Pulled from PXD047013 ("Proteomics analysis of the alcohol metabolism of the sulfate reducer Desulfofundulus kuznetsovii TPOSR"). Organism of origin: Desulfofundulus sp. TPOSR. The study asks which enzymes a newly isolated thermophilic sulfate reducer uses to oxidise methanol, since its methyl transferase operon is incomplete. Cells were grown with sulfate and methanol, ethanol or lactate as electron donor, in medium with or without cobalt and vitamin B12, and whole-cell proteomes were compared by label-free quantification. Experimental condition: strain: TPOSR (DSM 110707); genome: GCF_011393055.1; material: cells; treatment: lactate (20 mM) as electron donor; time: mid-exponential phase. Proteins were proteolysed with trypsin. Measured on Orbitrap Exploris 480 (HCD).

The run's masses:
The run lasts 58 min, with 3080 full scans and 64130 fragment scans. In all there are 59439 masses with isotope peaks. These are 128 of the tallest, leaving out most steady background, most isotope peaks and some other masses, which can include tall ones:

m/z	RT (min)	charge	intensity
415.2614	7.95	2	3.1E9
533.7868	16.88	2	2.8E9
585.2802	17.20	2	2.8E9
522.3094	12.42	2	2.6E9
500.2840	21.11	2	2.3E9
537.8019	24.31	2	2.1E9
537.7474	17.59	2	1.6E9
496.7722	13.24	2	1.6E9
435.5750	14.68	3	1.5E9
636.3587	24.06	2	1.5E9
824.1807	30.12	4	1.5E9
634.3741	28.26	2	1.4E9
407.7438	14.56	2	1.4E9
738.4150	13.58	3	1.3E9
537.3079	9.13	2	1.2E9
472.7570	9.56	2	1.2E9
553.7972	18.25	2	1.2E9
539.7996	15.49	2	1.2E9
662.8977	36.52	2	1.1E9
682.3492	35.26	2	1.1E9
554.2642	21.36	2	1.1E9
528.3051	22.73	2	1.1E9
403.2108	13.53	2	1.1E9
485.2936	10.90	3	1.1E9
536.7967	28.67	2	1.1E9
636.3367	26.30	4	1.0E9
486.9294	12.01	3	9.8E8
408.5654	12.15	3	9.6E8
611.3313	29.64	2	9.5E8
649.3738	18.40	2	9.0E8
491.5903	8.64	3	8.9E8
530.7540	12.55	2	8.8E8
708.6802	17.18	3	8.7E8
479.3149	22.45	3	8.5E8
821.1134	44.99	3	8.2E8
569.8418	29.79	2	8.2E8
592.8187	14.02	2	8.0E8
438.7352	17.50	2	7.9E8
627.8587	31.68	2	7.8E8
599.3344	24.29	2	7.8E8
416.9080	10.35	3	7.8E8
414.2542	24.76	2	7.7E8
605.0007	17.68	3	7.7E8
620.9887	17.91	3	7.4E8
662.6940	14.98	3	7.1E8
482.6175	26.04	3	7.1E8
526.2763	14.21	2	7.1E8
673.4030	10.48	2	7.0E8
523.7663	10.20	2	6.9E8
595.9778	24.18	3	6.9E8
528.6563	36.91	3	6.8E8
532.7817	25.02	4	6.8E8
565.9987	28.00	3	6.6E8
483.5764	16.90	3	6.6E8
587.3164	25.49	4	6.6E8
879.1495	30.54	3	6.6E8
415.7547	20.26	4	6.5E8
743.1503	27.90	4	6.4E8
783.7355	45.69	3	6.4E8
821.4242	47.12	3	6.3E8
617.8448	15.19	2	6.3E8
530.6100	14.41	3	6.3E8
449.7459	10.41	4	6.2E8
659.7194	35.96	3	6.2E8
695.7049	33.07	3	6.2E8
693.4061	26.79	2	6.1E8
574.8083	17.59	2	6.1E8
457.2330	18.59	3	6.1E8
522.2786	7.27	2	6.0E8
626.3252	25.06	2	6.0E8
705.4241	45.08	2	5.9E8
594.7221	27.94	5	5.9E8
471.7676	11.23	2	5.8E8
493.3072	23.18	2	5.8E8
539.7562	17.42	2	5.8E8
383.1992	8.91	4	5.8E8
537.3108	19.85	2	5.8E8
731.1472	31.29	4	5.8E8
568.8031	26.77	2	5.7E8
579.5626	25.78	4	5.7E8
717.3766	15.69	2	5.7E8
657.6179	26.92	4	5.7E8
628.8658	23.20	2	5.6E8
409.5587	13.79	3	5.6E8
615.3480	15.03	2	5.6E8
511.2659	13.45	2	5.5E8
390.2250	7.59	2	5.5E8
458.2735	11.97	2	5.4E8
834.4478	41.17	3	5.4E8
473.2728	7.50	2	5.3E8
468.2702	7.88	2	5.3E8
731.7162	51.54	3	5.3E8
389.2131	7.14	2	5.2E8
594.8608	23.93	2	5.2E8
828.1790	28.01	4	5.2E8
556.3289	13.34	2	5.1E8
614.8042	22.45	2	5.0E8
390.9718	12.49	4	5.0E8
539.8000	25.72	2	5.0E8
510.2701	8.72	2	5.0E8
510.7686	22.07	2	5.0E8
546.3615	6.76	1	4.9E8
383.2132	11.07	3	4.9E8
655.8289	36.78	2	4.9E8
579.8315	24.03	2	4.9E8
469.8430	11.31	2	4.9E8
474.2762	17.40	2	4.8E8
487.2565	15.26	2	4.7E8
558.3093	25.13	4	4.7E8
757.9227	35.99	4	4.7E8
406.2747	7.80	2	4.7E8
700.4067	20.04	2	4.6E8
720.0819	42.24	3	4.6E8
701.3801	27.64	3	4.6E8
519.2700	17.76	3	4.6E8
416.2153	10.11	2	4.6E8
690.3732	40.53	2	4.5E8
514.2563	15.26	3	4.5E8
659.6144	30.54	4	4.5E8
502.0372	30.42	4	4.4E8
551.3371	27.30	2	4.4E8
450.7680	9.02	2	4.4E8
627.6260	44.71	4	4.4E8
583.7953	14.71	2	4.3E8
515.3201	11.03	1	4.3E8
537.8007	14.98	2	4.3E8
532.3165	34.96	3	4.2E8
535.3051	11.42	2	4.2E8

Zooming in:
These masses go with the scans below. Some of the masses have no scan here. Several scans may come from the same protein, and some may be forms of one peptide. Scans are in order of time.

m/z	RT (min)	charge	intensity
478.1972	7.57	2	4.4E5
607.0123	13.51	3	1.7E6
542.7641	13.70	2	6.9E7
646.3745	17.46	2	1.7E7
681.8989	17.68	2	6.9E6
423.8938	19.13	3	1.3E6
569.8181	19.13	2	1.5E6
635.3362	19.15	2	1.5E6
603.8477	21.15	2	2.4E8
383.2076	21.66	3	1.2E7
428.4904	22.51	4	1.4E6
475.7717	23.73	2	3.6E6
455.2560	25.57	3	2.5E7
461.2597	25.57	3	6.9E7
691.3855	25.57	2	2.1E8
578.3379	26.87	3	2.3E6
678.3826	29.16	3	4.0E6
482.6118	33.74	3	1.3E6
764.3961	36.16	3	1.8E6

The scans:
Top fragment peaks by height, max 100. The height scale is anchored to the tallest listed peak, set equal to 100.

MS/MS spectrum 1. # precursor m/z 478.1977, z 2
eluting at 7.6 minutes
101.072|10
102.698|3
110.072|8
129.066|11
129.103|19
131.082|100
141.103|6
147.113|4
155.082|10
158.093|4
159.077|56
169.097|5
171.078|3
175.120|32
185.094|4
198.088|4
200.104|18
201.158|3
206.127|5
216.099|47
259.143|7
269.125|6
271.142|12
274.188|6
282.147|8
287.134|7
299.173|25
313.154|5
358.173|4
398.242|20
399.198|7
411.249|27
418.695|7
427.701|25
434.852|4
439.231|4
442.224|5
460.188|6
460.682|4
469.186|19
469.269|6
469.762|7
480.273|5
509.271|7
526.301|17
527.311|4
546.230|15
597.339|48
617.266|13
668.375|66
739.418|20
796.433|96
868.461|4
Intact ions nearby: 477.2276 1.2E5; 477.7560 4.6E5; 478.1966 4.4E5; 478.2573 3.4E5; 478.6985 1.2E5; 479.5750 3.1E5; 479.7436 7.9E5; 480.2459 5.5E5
Explained peaks: -
Interpretation: not identified

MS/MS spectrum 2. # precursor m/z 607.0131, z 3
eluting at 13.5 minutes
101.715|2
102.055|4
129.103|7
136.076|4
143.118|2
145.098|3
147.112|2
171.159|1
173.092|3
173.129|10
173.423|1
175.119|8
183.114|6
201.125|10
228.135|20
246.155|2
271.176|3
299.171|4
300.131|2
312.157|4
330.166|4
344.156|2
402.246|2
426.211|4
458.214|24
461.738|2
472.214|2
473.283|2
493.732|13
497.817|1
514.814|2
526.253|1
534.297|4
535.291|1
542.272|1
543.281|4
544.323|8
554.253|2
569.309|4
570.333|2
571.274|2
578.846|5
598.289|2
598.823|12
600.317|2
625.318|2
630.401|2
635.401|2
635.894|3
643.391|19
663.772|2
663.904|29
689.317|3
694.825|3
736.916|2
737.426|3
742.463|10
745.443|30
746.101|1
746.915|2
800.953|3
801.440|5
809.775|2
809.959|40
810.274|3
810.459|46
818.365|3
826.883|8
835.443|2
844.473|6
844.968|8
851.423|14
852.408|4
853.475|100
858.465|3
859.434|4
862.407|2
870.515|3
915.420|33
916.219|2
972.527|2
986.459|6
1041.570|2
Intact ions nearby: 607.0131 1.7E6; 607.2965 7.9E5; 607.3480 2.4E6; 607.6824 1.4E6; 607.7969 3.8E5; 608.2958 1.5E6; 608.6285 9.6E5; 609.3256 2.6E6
Explained peaks:
y1 +R: 175.119
y2 +A: 246.155
y5 +KQK: 630.401
y8^2 +LRE: 514.814
y9^2 +Q: 578.846
y10^2 +L: 635.401
y11^2 +G: 663.904
y12^2 +Y: 745.443
y13^2 +E: 809.959
y14^2 +S: 853.475
b2 +IS: 201.125
b3 +E: 330.166
y9-NH3^2: 570.333
y12-NH3^2: 736.916
y13-H2O^2: 800.953
y13-NH3^2: 801.440
y14-H2O^2: 844.473
y14-NH3^2: 844.968
b2-H2O: 183.114
b3-H2O: 312.157
a2: 173.129
internal GLQ: 299.171
immonium E: 102.055
immonium Y: 136.076
y13^2 iso1: 810.459
Interpretation: ISEYGLQLREKQKAR (very strong, 99%)
Probable co-eluting peptide: TAGNQVVAAGVAR (2+, m/z 607.34): b2 173.092, b4 344.156, y4 402.246, b5 472.214, y5 473.283, y6 544.323, y7 643.391, y8 742.463, y9 870.515

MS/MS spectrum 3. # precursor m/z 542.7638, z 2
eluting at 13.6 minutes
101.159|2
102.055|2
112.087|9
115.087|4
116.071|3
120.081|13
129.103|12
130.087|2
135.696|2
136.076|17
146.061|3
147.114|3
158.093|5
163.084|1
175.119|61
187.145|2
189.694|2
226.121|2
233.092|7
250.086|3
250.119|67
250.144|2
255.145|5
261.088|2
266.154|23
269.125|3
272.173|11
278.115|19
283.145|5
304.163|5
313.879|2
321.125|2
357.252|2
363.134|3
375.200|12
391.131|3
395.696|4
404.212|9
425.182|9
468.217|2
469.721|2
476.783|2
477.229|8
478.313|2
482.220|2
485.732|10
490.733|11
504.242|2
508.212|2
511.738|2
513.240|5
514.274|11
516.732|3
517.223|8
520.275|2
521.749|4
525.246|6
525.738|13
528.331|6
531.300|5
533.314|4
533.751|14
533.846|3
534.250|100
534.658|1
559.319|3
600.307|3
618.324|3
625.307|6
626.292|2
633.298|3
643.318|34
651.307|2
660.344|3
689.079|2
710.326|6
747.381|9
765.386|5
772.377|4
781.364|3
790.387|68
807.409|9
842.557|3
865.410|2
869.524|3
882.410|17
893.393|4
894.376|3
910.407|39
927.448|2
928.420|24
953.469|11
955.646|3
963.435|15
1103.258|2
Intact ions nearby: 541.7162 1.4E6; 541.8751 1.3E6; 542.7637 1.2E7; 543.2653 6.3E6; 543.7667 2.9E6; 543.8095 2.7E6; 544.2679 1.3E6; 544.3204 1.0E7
Explained peaks:
y1 +R: 175.119
y2 +E: 304.163
y3 +A: 375.200
y4 +R: 531.300
y4^2: 266.154
y5 +E: 660.344
y6 +F: 807.409
y6^2: 404.212
b2 +NY: 278.115
b3 +F: 425.182
b5 +ER: 710.326
b6 +A: 781.364
b7 +E: 910.407
y1-NH3: 158.093
y4-NH3: 514.274
y5-NH3: 643.318
y6-NH3: 790.387
y6-NH3^2: 395.696
y7-NH3^2: 477.229
b2-NH3: 261.088
a2: 250.119
a7: 882.410
precursor-H2O^2: 533.751
precursor-NH3^2: 534.250
immonium E: 102.055
immonium R-NH3: 112.087
immonium F: 120.081
immonium Y: 136.076
Interpretation: NYFERAER (very strong, 99%)

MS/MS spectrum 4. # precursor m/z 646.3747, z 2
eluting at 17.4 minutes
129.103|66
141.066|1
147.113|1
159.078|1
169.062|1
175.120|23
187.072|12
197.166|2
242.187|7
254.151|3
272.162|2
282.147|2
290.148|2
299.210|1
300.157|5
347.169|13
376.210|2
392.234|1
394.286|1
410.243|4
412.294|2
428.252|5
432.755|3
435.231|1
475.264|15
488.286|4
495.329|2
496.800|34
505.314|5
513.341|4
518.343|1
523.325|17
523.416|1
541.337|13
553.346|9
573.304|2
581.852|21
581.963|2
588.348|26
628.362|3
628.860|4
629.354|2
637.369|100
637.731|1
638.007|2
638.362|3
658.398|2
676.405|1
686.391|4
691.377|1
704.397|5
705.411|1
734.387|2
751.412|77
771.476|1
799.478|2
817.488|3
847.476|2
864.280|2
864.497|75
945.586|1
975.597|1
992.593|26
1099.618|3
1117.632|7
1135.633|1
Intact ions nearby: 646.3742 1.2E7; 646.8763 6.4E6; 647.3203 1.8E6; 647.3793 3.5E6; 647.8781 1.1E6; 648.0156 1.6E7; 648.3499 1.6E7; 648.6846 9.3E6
Explained peaks: -
Interpretation: no reliable match

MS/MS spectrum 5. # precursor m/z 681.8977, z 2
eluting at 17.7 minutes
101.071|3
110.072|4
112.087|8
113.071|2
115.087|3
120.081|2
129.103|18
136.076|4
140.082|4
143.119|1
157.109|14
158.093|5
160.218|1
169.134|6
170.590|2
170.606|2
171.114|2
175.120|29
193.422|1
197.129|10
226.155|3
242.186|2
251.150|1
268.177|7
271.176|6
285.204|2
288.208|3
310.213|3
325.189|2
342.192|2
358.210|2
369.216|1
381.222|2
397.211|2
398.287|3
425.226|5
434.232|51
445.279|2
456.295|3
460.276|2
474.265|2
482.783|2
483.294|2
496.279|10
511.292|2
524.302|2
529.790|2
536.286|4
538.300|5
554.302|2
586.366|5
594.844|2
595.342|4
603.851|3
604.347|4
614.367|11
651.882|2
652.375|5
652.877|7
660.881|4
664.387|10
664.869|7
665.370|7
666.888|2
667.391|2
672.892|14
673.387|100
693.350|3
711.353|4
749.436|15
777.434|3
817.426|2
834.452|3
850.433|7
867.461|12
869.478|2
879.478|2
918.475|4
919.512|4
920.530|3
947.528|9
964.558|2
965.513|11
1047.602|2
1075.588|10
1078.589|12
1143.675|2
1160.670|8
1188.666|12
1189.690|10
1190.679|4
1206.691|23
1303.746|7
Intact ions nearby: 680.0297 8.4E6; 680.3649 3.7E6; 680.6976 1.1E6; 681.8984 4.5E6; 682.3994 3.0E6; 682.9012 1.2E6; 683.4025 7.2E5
Explained peaks:
y1 +R: 175.120
y2 +L: 288.208
y5 +GLQ: 586.366
y6 +Y: 749.436
y8 +SE: 965.513
y9 +I: 1078.589
y10 +K: 1206.691
y10^2: 603.851
b2 +RK: 285.204
b3 +I: 398.287
b5 +SE: 614.367
b6 +Y: 777.434
b7 +G: 834.452
b8 +L: 947.528
b8^2: 474.265
b9 +Q: 1075.588
b9^2: 538.300
b10 +L: 1188.666
b10^2: 594.844
y1-H2O: 157.109
y1-NH3: 158.093
y2-NH3: 271.176
y10-NH3^2: 595.342
b2-NH3: 268.177
b7-NH3: 817.426
b9-NH3^2: 529.790
a9: 1047.602
precursor-H2O^2: 672.892
precursor-NH3^2: 673.387
internal GL-CO: 143.119
internal GL: 171.114
internal KI: 242.186
immonium Q: 101.071
immonium R-NH3: 112.087
immonium Y: 136.076
y10^2 iso1: 604.347
Interpretation: RKISEYGLQLR (very strong, 99%)

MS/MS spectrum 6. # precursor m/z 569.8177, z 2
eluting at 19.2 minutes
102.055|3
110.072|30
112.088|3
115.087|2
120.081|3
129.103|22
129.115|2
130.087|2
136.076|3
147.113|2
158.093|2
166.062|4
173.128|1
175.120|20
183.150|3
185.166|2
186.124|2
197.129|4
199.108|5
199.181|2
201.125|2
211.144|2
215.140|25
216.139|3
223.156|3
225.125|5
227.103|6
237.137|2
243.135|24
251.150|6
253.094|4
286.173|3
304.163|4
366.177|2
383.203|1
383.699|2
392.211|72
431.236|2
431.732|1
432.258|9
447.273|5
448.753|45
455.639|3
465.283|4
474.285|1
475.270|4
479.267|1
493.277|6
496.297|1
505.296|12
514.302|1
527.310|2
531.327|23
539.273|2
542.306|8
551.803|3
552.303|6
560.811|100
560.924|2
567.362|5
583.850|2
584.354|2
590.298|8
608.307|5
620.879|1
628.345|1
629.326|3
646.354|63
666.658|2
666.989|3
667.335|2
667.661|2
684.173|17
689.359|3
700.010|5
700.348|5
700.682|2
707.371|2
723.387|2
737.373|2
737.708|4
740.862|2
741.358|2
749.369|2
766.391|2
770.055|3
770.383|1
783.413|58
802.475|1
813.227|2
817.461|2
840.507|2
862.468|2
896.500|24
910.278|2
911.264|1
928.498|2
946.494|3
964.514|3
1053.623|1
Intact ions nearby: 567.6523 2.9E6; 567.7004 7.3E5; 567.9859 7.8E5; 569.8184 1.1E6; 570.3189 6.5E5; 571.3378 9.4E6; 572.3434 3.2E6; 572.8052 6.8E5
Explained peaks:
y1 +R: 175.120
y2 +E: 304.163
y3 +K: 432.258
y4 +V: 531.327
y5 +D: 646.354
y6 +H: 783.413
y6^2: 392.211
y7 +L: 896.500
y7^2: 448.753
y8^2 +L: 505.296
b2 +EL: 243.135
b4 +LH: 493.277
b5 +D: 608.307
b6 +V: 707.371
b8 +KE: 964.514
y1-NH3: 158.093
y4-NH3: 514.302
y5-H2O: 628.345
y5-NH3: 629.326
y6-NH3: 766.391
y6-H2O^2: 383.203
y6-NH3^2: 383.699
b2-H2O: 225.125
b4-H2O: 475.270
b5-H2O: 590.298
b6-H2O: 689.359
b7-H2O: 817.461
b8-H2O: 946.494
a1: 102.055
a2: 215.140
a4: 465.283
precursor-H2O^2: 560.811
internal LH-CO: 223.156
internal LH: 251.150
internal HD: 253.094
internal LHD: 366.177
internal LLHD: 479.267
immonium H: 110.072
immonium R-NH3: 112.088
immonium R: 129.115
Interpretation: ELLHDVKER (very strong, 99%)

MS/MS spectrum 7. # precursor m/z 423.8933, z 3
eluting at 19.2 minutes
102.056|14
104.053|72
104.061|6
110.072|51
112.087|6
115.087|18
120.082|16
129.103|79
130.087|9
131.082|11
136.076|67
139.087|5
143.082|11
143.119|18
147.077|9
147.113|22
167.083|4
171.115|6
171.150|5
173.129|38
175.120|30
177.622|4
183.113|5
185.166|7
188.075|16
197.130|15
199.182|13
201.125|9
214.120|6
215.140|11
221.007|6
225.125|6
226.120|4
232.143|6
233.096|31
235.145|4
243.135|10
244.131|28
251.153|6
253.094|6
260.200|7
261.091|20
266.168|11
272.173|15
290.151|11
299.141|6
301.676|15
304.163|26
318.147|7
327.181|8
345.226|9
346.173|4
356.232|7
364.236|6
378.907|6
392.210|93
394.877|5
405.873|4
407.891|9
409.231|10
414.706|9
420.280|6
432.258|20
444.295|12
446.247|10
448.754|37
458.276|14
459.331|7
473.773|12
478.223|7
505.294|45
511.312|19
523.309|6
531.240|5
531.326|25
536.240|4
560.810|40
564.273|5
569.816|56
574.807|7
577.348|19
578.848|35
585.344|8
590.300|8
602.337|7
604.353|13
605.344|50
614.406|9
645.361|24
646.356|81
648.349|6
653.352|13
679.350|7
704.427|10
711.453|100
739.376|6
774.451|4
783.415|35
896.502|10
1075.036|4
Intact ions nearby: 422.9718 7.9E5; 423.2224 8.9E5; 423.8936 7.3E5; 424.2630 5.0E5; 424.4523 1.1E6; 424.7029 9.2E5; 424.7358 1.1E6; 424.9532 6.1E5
Compared with scan 6, this peptide measures about 131.04 Da heavier. The two peak together, so the shorter may have broken off the longer in the ion source. Shared peaks include scan 6's y3, y4, y5, y6, y6^2, y7, y7^2 and y8^2.
Explained peaks:
y1 +R: 175.120
y2 +E: 304.163
y3 +K: 432.258
y4 +V: 531.326
y4^2: 266.168
y5 +D: 646.356
y6 +H: 783.415
y6^2: 392.210
y7 +L: 896.502
y7^2: 448.754
y8^2 +L: 505.294
y9^2 +E: 569.816
b2 +ME: 261.091
y9-H2O^2: 560.810
a2: 233.096
internal LLH: 364.236
immonium E: 102.056
immonium M: 104.053
immonium H: 110.072
immonium R-NH3: 112.087
Interpretation: MELLHDVKER (very strong, 99%)

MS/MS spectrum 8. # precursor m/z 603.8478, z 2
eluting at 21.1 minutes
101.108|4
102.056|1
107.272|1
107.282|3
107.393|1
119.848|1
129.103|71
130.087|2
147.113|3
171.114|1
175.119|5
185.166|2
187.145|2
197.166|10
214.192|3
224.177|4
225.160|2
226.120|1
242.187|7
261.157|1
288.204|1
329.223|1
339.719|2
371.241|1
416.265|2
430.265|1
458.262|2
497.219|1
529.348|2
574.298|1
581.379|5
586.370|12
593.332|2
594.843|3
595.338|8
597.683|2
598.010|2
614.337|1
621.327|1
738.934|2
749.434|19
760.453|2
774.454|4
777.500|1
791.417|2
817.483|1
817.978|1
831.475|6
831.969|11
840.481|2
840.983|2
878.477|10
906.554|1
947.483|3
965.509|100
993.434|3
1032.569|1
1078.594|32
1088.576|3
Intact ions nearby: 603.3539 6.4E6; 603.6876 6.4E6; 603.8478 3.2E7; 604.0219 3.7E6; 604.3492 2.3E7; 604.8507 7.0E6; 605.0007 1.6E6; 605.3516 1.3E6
Compared with scan 5, this peptide measures about 156.10 Da lighter. Shared peaks include scan 5's y1, y2, y5, y6, y8 and y9. Moved by the same mass: that scan's b3 to 242.187 (b2 here), b5 to 458.262 (b4 here), b6 to 621.327 (b5 here), b10 to 1032.569 (b9 here).
Explained peaks:
y1 +R: 175.119
y2 +L: 288.204
y3 +Q: 416.265
y4 +L: 529.348
y5 +G: 586.370
y6 +Y: 749.434
y7 +E: 878.477
y8 +S: 965.509
y9 +I: 1078.594
b2 +KI: 242.187
b3 +S: 329.223
b4 +E: 458.262
b5 +Y: 621.327
b9: 1032.569
b2-H2O: 224.177
b2-NH3: 225.160
a1: 101.108
a2: 214.192
a4: 430.265
a5: 593.332
precursor-H2O^2: 594.843
precursor-NH3^2: 595.338
internal GL: 171.114
immonium E: 102.056
Interpretation: KISEYGLQLR (very strong, 99%)

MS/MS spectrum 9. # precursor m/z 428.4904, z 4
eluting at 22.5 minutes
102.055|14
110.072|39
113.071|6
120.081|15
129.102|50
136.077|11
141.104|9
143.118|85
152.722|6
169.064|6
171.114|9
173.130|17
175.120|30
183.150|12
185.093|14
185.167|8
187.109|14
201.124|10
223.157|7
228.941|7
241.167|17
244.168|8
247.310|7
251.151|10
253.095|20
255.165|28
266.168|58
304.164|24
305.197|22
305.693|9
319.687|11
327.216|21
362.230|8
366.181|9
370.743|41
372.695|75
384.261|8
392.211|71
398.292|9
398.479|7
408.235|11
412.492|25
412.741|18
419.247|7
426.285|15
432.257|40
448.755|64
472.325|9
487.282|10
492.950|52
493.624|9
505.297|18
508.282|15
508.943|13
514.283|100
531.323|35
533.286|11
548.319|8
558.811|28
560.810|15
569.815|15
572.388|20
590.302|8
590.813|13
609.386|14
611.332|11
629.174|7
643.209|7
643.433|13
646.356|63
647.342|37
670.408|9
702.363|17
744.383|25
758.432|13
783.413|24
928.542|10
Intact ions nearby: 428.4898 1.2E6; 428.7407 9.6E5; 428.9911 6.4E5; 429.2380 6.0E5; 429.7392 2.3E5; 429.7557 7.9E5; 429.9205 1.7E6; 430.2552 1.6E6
Compared with scan 7, the neutral mass is about 441.27 Da heavier. Recurring here: that scan's y4, y4^2, y5, y6, y6^2, y7^2, y8^2 and y9^2. Shifted by that mass: scan 7's b2 to 702.363 (b6 here).
Explained peaks:
y1 +R: 175.120
y2 +E: 304.164
y3 +K: 432.257
y4 +V: 531.323
y4^2: 266.168
y5 +D: 646.356
y6 +H: 783.413
y6^2: 392.211
y7^2 +L: 448.755
y8^2 +L: 505.297
y9^2 +E: 569.815
y12^3 +RVM(ox): 514.283
b2 +GI: 171.114
b3 +R: 327.216
b4 +V: 426.285
b6 +M(ox)E: 702.363
b8 +LL: 928.542
b10^2 +HD: 590.813
y9-H2O^2: 560.810
a2: 143.118
a4: 398.292
precursor-CH4SO^4: 412.492
internal LH-CO: 223.157
internal LH: 251.151
internal HD: 253.095
internal LHD: 366.181
immonium E: 102.055
immonium H: 110.072
precursor-CH4SO^4 iso1: 412.741
Interpretation: GIRVM(ox)ELLHDVKER (very strong, 99%)

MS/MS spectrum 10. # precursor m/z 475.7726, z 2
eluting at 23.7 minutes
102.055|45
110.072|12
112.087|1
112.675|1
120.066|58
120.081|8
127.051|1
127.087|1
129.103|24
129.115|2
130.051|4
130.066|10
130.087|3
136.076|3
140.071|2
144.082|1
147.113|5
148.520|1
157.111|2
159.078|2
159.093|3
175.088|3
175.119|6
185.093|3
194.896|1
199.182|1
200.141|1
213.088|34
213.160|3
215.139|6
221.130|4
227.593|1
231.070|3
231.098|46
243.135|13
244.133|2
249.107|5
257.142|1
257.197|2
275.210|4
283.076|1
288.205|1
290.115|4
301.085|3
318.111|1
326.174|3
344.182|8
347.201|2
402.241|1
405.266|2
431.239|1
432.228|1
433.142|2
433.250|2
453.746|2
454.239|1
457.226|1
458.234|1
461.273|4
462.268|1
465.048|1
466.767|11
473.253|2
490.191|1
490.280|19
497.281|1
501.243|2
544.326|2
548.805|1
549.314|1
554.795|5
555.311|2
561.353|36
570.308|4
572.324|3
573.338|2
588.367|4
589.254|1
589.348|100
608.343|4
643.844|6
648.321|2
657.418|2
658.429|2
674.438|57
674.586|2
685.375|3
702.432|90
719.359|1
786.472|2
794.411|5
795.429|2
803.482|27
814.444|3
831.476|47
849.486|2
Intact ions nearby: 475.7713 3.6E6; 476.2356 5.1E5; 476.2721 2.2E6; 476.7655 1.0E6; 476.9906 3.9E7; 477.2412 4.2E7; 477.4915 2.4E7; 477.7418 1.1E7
Explained peaks:
y1 +T: 120.066
y2 +E: 249.107
b4: 490.280
b5 +V: 589.348
b6 +L: 702.432
b7 +E: 831.476
y1-H2O: 102.055
y2-H2O: 231.098
y3-H2O: 344.182
b4-NH3: 473.253
b5-NH3: 572.324
b7-NH3: 814.444
a1: 129.115
a3: 405.266
a5: 561.353
a6: 674.438
a7: 803.482
precursor-H2O^2: 466.767
internal VL: 213.160
internal LE-CO: 215.139
internal LE: 243.135
immonium R-NH3: 112.087
immonium Y: 136.076
Interpretation: RIYGVLET (very strong, 99%)

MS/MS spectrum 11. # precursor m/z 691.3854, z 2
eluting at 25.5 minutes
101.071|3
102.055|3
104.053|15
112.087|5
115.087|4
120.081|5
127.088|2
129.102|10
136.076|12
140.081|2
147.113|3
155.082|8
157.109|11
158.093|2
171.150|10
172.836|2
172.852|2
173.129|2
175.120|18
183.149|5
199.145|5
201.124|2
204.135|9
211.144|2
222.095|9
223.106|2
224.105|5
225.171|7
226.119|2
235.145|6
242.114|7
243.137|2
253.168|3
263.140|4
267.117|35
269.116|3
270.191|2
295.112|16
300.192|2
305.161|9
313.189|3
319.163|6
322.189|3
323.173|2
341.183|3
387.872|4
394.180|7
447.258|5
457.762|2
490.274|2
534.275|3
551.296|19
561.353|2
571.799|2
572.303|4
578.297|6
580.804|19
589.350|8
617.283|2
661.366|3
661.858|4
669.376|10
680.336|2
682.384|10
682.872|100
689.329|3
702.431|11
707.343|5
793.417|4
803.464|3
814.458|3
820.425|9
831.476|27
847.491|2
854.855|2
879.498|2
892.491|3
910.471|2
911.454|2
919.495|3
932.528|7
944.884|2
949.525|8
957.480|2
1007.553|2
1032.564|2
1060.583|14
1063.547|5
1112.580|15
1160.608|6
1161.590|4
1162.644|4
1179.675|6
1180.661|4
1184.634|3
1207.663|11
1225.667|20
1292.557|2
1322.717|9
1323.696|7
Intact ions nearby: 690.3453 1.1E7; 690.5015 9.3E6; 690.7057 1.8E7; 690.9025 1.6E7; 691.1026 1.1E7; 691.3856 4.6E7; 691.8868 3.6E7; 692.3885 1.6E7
Against scan 10, the neutral mass is about 431.23 Da heavier. Recurring here: scan 10's b4, b5, b6 and b7. Shifted by that mass: that scan's y1 to 551.296 (y4 here), y2 to 680.336 (y5 here).
Explained peaks:
y1 +R: 175.120
y2 +F: 322.189
y4 +TQ: 551.296
y5 +E: 680.336
y6 +L: 793.417
y7 +V: 892.491
y8 +G: 949.525
y9 +Y: 1112.580
y10 +I: 1225.667
b2 +RI: 270.191
b4 +YG: 490.274
b5 +V: 589.350
b6 +L: 702.431
b7 +E: 831.476
b8 +T: 932.528
b9 +Q: 1060.583
b10 +F: 1207.663
y1-H2O: 157.109
y1-NH3: 158.093
y2-NH3: 305.161
y4-NH3: 534.275
b2-NH3: 253.168
b7-NH3: 814.458
b8-H2O^2: 457.762
a5: 561.353
precursor-H2O^2: 682.384
precursor-NH3^2: 682.872
internal LE: 243.137
immonium Q: 101.071
immonium E: 102.055
immonium R-NH3: 112.087
immonium F: 120.081
immonium Y: 136.076
Interpretation: RIYGVLETQFR (very strong, 99%)

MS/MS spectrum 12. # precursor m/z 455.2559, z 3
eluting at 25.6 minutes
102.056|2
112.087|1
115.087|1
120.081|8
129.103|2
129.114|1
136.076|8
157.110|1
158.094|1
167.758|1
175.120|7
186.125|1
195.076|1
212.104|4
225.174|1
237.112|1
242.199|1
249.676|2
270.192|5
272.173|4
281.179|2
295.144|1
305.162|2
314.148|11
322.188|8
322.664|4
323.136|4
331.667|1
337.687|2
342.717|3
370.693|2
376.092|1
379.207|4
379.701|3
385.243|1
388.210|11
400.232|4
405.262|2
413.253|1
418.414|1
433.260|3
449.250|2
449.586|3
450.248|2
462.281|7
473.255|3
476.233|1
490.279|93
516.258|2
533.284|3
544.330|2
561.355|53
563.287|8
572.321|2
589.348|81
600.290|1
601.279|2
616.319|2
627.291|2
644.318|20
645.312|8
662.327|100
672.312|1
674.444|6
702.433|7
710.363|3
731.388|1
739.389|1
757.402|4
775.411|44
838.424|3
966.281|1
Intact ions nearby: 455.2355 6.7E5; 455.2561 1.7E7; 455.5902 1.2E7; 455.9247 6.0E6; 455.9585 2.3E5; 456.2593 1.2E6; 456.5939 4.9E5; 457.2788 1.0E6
Against scan 11, the neutral mass is about 18.01 Da lighter. Recurring here: that scan's b2, b4, b5, b6, y1 and y2. Shifted by that mass: that scan's y4 to 533.284, y5 to 662.327, y6 to 775.411.
Explained peaks:
y1 +R: 175.120
y2 +F: 322.188
y3 +Q: 450.248
y4 +T(-h2o): 533.284
y5 +E: 662.327
y5^2: 331.667
y6 +L: 775.411
y6^2: 388.210
b2 +RI: 270.192
b3 +Y: 433.260
b4 +G: 490.279
b5 +V: 589.348
b6 +L: 702.433
y1-H2O: 157.110
y1-NH3: 158.094
y2-NH3: 305.162
y4-NH3: 516.258
y5-H2O: 644.318
y5-H2O^2: 322.664
y6-H2O: 757.402
y6-H2O^2: 379.207
y6-NH3^2: 379.701
b4-NH3: 473.255
b5-NH3: 572.321
b6-H2O^2: 342.717
a1: 129.114
a2: 242.199
a3: 405.262
a4: 462.281
a5: 561.355
precursor-H2O^3: 449.250
internal T(-h2o)Q: 212.104
immonium E: 102.056
immonium R-NH3: 112.087
immonium F: 120.081
immonium Y: 136.076
Interpretation: RIYGVLET(-h2o)QFR (strong, 90%)

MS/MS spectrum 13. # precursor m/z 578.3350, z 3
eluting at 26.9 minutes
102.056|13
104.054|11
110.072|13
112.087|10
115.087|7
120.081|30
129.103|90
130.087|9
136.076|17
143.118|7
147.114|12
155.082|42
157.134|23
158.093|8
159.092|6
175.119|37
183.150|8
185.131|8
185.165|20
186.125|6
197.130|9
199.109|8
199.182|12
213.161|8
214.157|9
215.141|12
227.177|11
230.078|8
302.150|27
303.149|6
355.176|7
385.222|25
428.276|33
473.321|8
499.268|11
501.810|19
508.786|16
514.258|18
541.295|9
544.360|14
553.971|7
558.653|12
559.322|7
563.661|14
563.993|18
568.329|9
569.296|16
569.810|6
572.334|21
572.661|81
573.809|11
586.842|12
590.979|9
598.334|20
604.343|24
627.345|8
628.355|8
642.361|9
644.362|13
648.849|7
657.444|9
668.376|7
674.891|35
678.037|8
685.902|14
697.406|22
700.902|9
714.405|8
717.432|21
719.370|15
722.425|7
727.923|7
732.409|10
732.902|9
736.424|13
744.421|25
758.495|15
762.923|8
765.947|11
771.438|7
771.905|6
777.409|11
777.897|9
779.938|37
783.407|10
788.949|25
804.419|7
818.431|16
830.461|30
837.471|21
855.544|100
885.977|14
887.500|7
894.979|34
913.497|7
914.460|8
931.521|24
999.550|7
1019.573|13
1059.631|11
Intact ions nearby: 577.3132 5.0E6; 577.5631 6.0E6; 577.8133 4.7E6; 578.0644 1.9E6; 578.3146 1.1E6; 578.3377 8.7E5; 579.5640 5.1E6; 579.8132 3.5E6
Explained peaks:
y1 +R: 175.119
y6: 604.343
y7 +L: 717.432
y10^2 +VYR: 568.329
y12^2 +NV: 674.891
y13^2 +D: 732.409
y14^2 +L: 788.949
b3 +RLD: 385.222
b4 +N: 499.268
b5 +V: 598.334
b6 +V: 697.406
b8^2 +YR: 508.786
b12^2: 685.902
b13^2 +T: 736.424
b14^2 +S: 779.938
y1-NH3: 158.093
y9-NH3: 1019.573
y10-H2O^2: 559.322
b8-NH3: 999.550
b13-NH3^2: 727.923
b14-NH3^2: 771.438
precursor-H2O^3: 572.334
precursor-NH3^3: 572.661
immonium R-NH3: 112.087
immonium Y: 136.076
Interpretation: RLDNVVYRLGLATSR (very strong, 99%)

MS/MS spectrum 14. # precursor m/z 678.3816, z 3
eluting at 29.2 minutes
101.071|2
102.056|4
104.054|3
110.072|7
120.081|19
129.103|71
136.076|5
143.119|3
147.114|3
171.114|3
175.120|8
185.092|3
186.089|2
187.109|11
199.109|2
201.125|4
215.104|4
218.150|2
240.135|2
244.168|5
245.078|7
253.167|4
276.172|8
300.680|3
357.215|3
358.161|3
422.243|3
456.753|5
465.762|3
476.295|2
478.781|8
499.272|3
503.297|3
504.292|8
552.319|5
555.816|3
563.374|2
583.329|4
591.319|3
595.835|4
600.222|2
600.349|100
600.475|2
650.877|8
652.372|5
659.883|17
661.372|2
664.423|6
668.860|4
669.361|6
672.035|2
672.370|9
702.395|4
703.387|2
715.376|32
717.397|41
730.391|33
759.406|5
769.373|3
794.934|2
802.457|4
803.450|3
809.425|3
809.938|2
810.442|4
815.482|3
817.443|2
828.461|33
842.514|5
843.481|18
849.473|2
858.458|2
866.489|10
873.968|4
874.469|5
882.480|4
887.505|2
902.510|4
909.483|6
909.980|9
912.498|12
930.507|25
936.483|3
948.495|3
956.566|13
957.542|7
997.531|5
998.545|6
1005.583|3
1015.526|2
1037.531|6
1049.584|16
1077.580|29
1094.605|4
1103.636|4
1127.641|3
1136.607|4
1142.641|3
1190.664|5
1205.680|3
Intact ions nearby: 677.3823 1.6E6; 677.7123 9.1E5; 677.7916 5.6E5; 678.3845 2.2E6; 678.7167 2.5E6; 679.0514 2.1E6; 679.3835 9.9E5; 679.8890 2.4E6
Explained peaks:
y1 +R: 175.120
y4 +SIQ: 503.297
y5 +P: 600.349
y5^2: 300.680
y6 +D: 715.376
y7 +L: 828.461
y8 +K: 956.566
y8^2: 478.781
y9 +F: 1103.636
y9^2: 552.319
y10 +S: 1190.664
y10^2: 595.835
y11^2 +I: 652.372
y15^2: 882.480
b4: 504.292
b6 +PE: 730.391
b7 +I: 843.481
b7^2: 422.243
b8 +S: 930.507
b8^2: 465.762
b9 +F: 1077.580
b10 +K: 1205.680
b11^2 +L: 659.883
b12^2 +D: 717.397
b14^2 +PS: 809.425
y7-H2O: 810.442
y15-NH3^2: 873.968
b2-NH3: 253.167
b5-H2O: 583.329
b8-H2O: 912.498
b8-H2O^2: 456.753
b11-H2O^2: 650.877
a6: 702.395
a7: 815.482
a8: 902.510
a9: 1049.584
precursor-H2O^3: 672.370
internal PS: 185.092
internal IS: 201.125
internal FK: 276.172
internal KLD: 357.215
immonium Q: 101.071
immonium E: 102.056
immonium F: 120.081
immonium Y: 136.076
y15-NH3^2 iso1: 874.469
Interpretation: LRYAPEISFKLDPSIQR (very strong, 99%)

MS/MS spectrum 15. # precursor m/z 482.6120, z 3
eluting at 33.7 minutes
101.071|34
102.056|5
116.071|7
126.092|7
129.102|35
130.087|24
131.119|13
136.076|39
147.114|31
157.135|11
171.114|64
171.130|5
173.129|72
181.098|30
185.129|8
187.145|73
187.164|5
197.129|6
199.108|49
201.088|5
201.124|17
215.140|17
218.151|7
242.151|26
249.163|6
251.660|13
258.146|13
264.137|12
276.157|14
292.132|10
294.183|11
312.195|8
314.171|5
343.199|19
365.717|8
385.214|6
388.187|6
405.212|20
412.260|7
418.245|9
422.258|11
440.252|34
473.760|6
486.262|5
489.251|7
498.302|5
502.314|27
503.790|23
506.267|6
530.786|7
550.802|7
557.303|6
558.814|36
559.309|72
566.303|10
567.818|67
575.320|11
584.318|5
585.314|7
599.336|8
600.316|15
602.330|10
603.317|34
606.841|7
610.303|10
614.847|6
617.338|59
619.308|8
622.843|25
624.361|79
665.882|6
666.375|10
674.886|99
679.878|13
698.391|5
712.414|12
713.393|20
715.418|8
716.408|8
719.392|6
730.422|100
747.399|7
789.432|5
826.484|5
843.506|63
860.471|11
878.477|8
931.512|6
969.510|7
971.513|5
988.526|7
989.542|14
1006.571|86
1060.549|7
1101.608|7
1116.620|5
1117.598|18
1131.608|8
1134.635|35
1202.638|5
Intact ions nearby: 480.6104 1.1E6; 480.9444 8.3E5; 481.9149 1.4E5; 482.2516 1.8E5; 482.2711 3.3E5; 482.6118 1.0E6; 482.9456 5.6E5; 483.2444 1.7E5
Explained peaks:
y1 +K: 147.114
y2 +E: 276.157
y6: 730.422
y6^2: 365.717
y7 +L: 843.506
y7^2: 422.258
y8 +Y: 1006.571
y8^2: 503.790
y9 +E(-h2o): 1117.598
y9^2: 559.309
b4: 440.252
b5 +Y: 603.317
b6 +L: 716.408
y1-H2O: 129.102
y1-NH3: 130.087
y2-H2O: 258.146
y6-H2O: 712.414
y6-NH3: 713.393
y7-NH3: 826.484
y8-NH3: 989.542
b3-NH3: 312.195
b5-H2O: 585.314
b6-H2O: 698.391
a4: 412.260
a5: 575.320
internal E(-h2o)YL: 388.187
immonium Q: 101.071
immonium E: 102.056
immonium Y: 136.076
Interpretation: KISE(-h2o)YLGQLREK (weak, 40%)

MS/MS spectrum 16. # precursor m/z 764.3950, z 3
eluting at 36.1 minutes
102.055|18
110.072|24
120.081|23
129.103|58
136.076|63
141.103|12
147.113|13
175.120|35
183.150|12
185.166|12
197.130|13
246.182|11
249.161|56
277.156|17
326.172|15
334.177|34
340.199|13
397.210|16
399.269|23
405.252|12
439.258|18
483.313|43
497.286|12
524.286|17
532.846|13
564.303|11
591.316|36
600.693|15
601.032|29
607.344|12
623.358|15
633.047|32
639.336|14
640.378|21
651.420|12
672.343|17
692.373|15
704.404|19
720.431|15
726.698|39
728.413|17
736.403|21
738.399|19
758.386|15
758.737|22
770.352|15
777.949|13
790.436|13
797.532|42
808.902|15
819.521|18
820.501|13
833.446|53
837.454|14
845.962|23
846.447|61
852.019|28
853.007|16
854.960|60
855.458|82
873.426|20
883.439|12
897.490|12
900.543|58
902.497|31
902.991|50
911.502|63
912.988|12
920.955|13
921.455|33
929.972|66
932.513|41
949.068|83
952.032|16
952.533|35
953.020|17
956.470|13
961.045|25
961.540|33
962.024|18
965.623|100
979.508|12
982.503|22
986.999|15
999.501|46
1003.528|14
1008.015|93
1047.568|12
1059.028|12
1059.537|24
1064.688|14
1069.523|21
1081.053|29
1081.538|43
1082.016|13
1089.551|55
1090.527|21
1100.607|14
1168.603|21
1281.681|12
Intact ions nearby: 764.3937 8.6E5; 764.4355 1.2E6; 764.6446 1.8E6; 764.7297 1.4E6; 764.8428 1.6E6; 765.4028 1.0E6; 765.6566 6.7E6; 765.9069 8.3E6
Explained peaks:
y1 +R: 175.120
y11^2: 758.386
y12^2 +T: 808.902
y13^2 +E: 873.426
y14^2 +L: 929.972
y15^2 +V: 979.508
y16^2 +G: 1008.015
y16^3: 672.343
y17^2 +Y: 1089.551
y17^3: 726.698
b2 +IY: 277.156
b3 +G: 334.177
b17^2: 1059.028
y14-H2O^2: 920.955
y14-NH3^2: 921.455
y16-NH3^2: 999.501
y17-NH3^2: 1081.053
a2: 249.161
immonium E: 102.055
immonium F: 120.081
immonium Y: 136.076
b17^2 iso1: 1059.537
Interpretation: IYGVLETQFRNYFERAER (strong, 90%)
Probable co-eluting peptide: QGNKLVLSVGYSHPVEIVPPPGLEIEVPAPNKIVVK (5+, m/z 764.24): y1 147.113, y2 246.182, b6 640.378, y7 797.532, y9 965.623, y10 1064.688

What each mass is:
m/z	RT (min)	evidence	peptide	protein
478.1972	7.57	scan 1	unknown	-
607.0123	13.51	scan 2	ISEYGLQLREKQKAR	rpsD
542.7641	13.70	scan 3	NYFERAER	rpsD
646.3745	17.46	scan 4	unknown	-
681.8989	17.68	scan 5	RKISEYGLQLR	rpsD
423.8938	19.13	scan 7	MELLHDVKER	rbfA
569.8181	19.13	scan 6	ELLHDVKER	rbfA
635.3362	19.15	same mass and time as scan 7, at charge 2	MELLHDVKER	rbfA
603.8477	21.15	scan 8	KISEYGLQLR	rpsD
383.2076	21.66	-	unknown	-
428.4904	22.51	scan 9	GIRVM(ox)ELLHDVKER	rbfA
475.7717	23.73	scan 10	RIYGVLET	rpsD
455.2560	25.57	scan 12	RIYGVLET(-h2o)QFR	rpsD
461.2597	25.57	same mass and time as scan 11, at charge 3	RIYGVLETQFR	rpsD
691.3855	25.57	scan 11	RIYGVLETQFR	rpsD
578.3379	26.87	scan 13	RLDNVVYRLGLATSR	a variant or close relative of rpsD
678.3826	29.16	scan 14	LRYAPEISFKLDPSIQR	rbfA
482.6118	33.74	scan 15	KISE(-h2o)YLGQLREK (only a guess)	-
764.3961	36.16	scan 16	IYGVLETQFRNYFERAER	rpsD

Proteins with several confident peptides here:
- Scans 2, 3, 5, 8, 10, 11, 12, 13 and 16: 8 peptides of Small ribosomal subunit protein uS4 (rpsD, A0A1M6GAD1, Desulfofundulus thermosubterraneus) or of its close relatives.
- Scans 6, 7, 9 and 14: 4 peptides of Ribosome-binding factor A (rbfA, A0A1M6B4Y1, Desulfofundulus thermosubterraneus). These scans cover residues 83-113 of its 119 residues.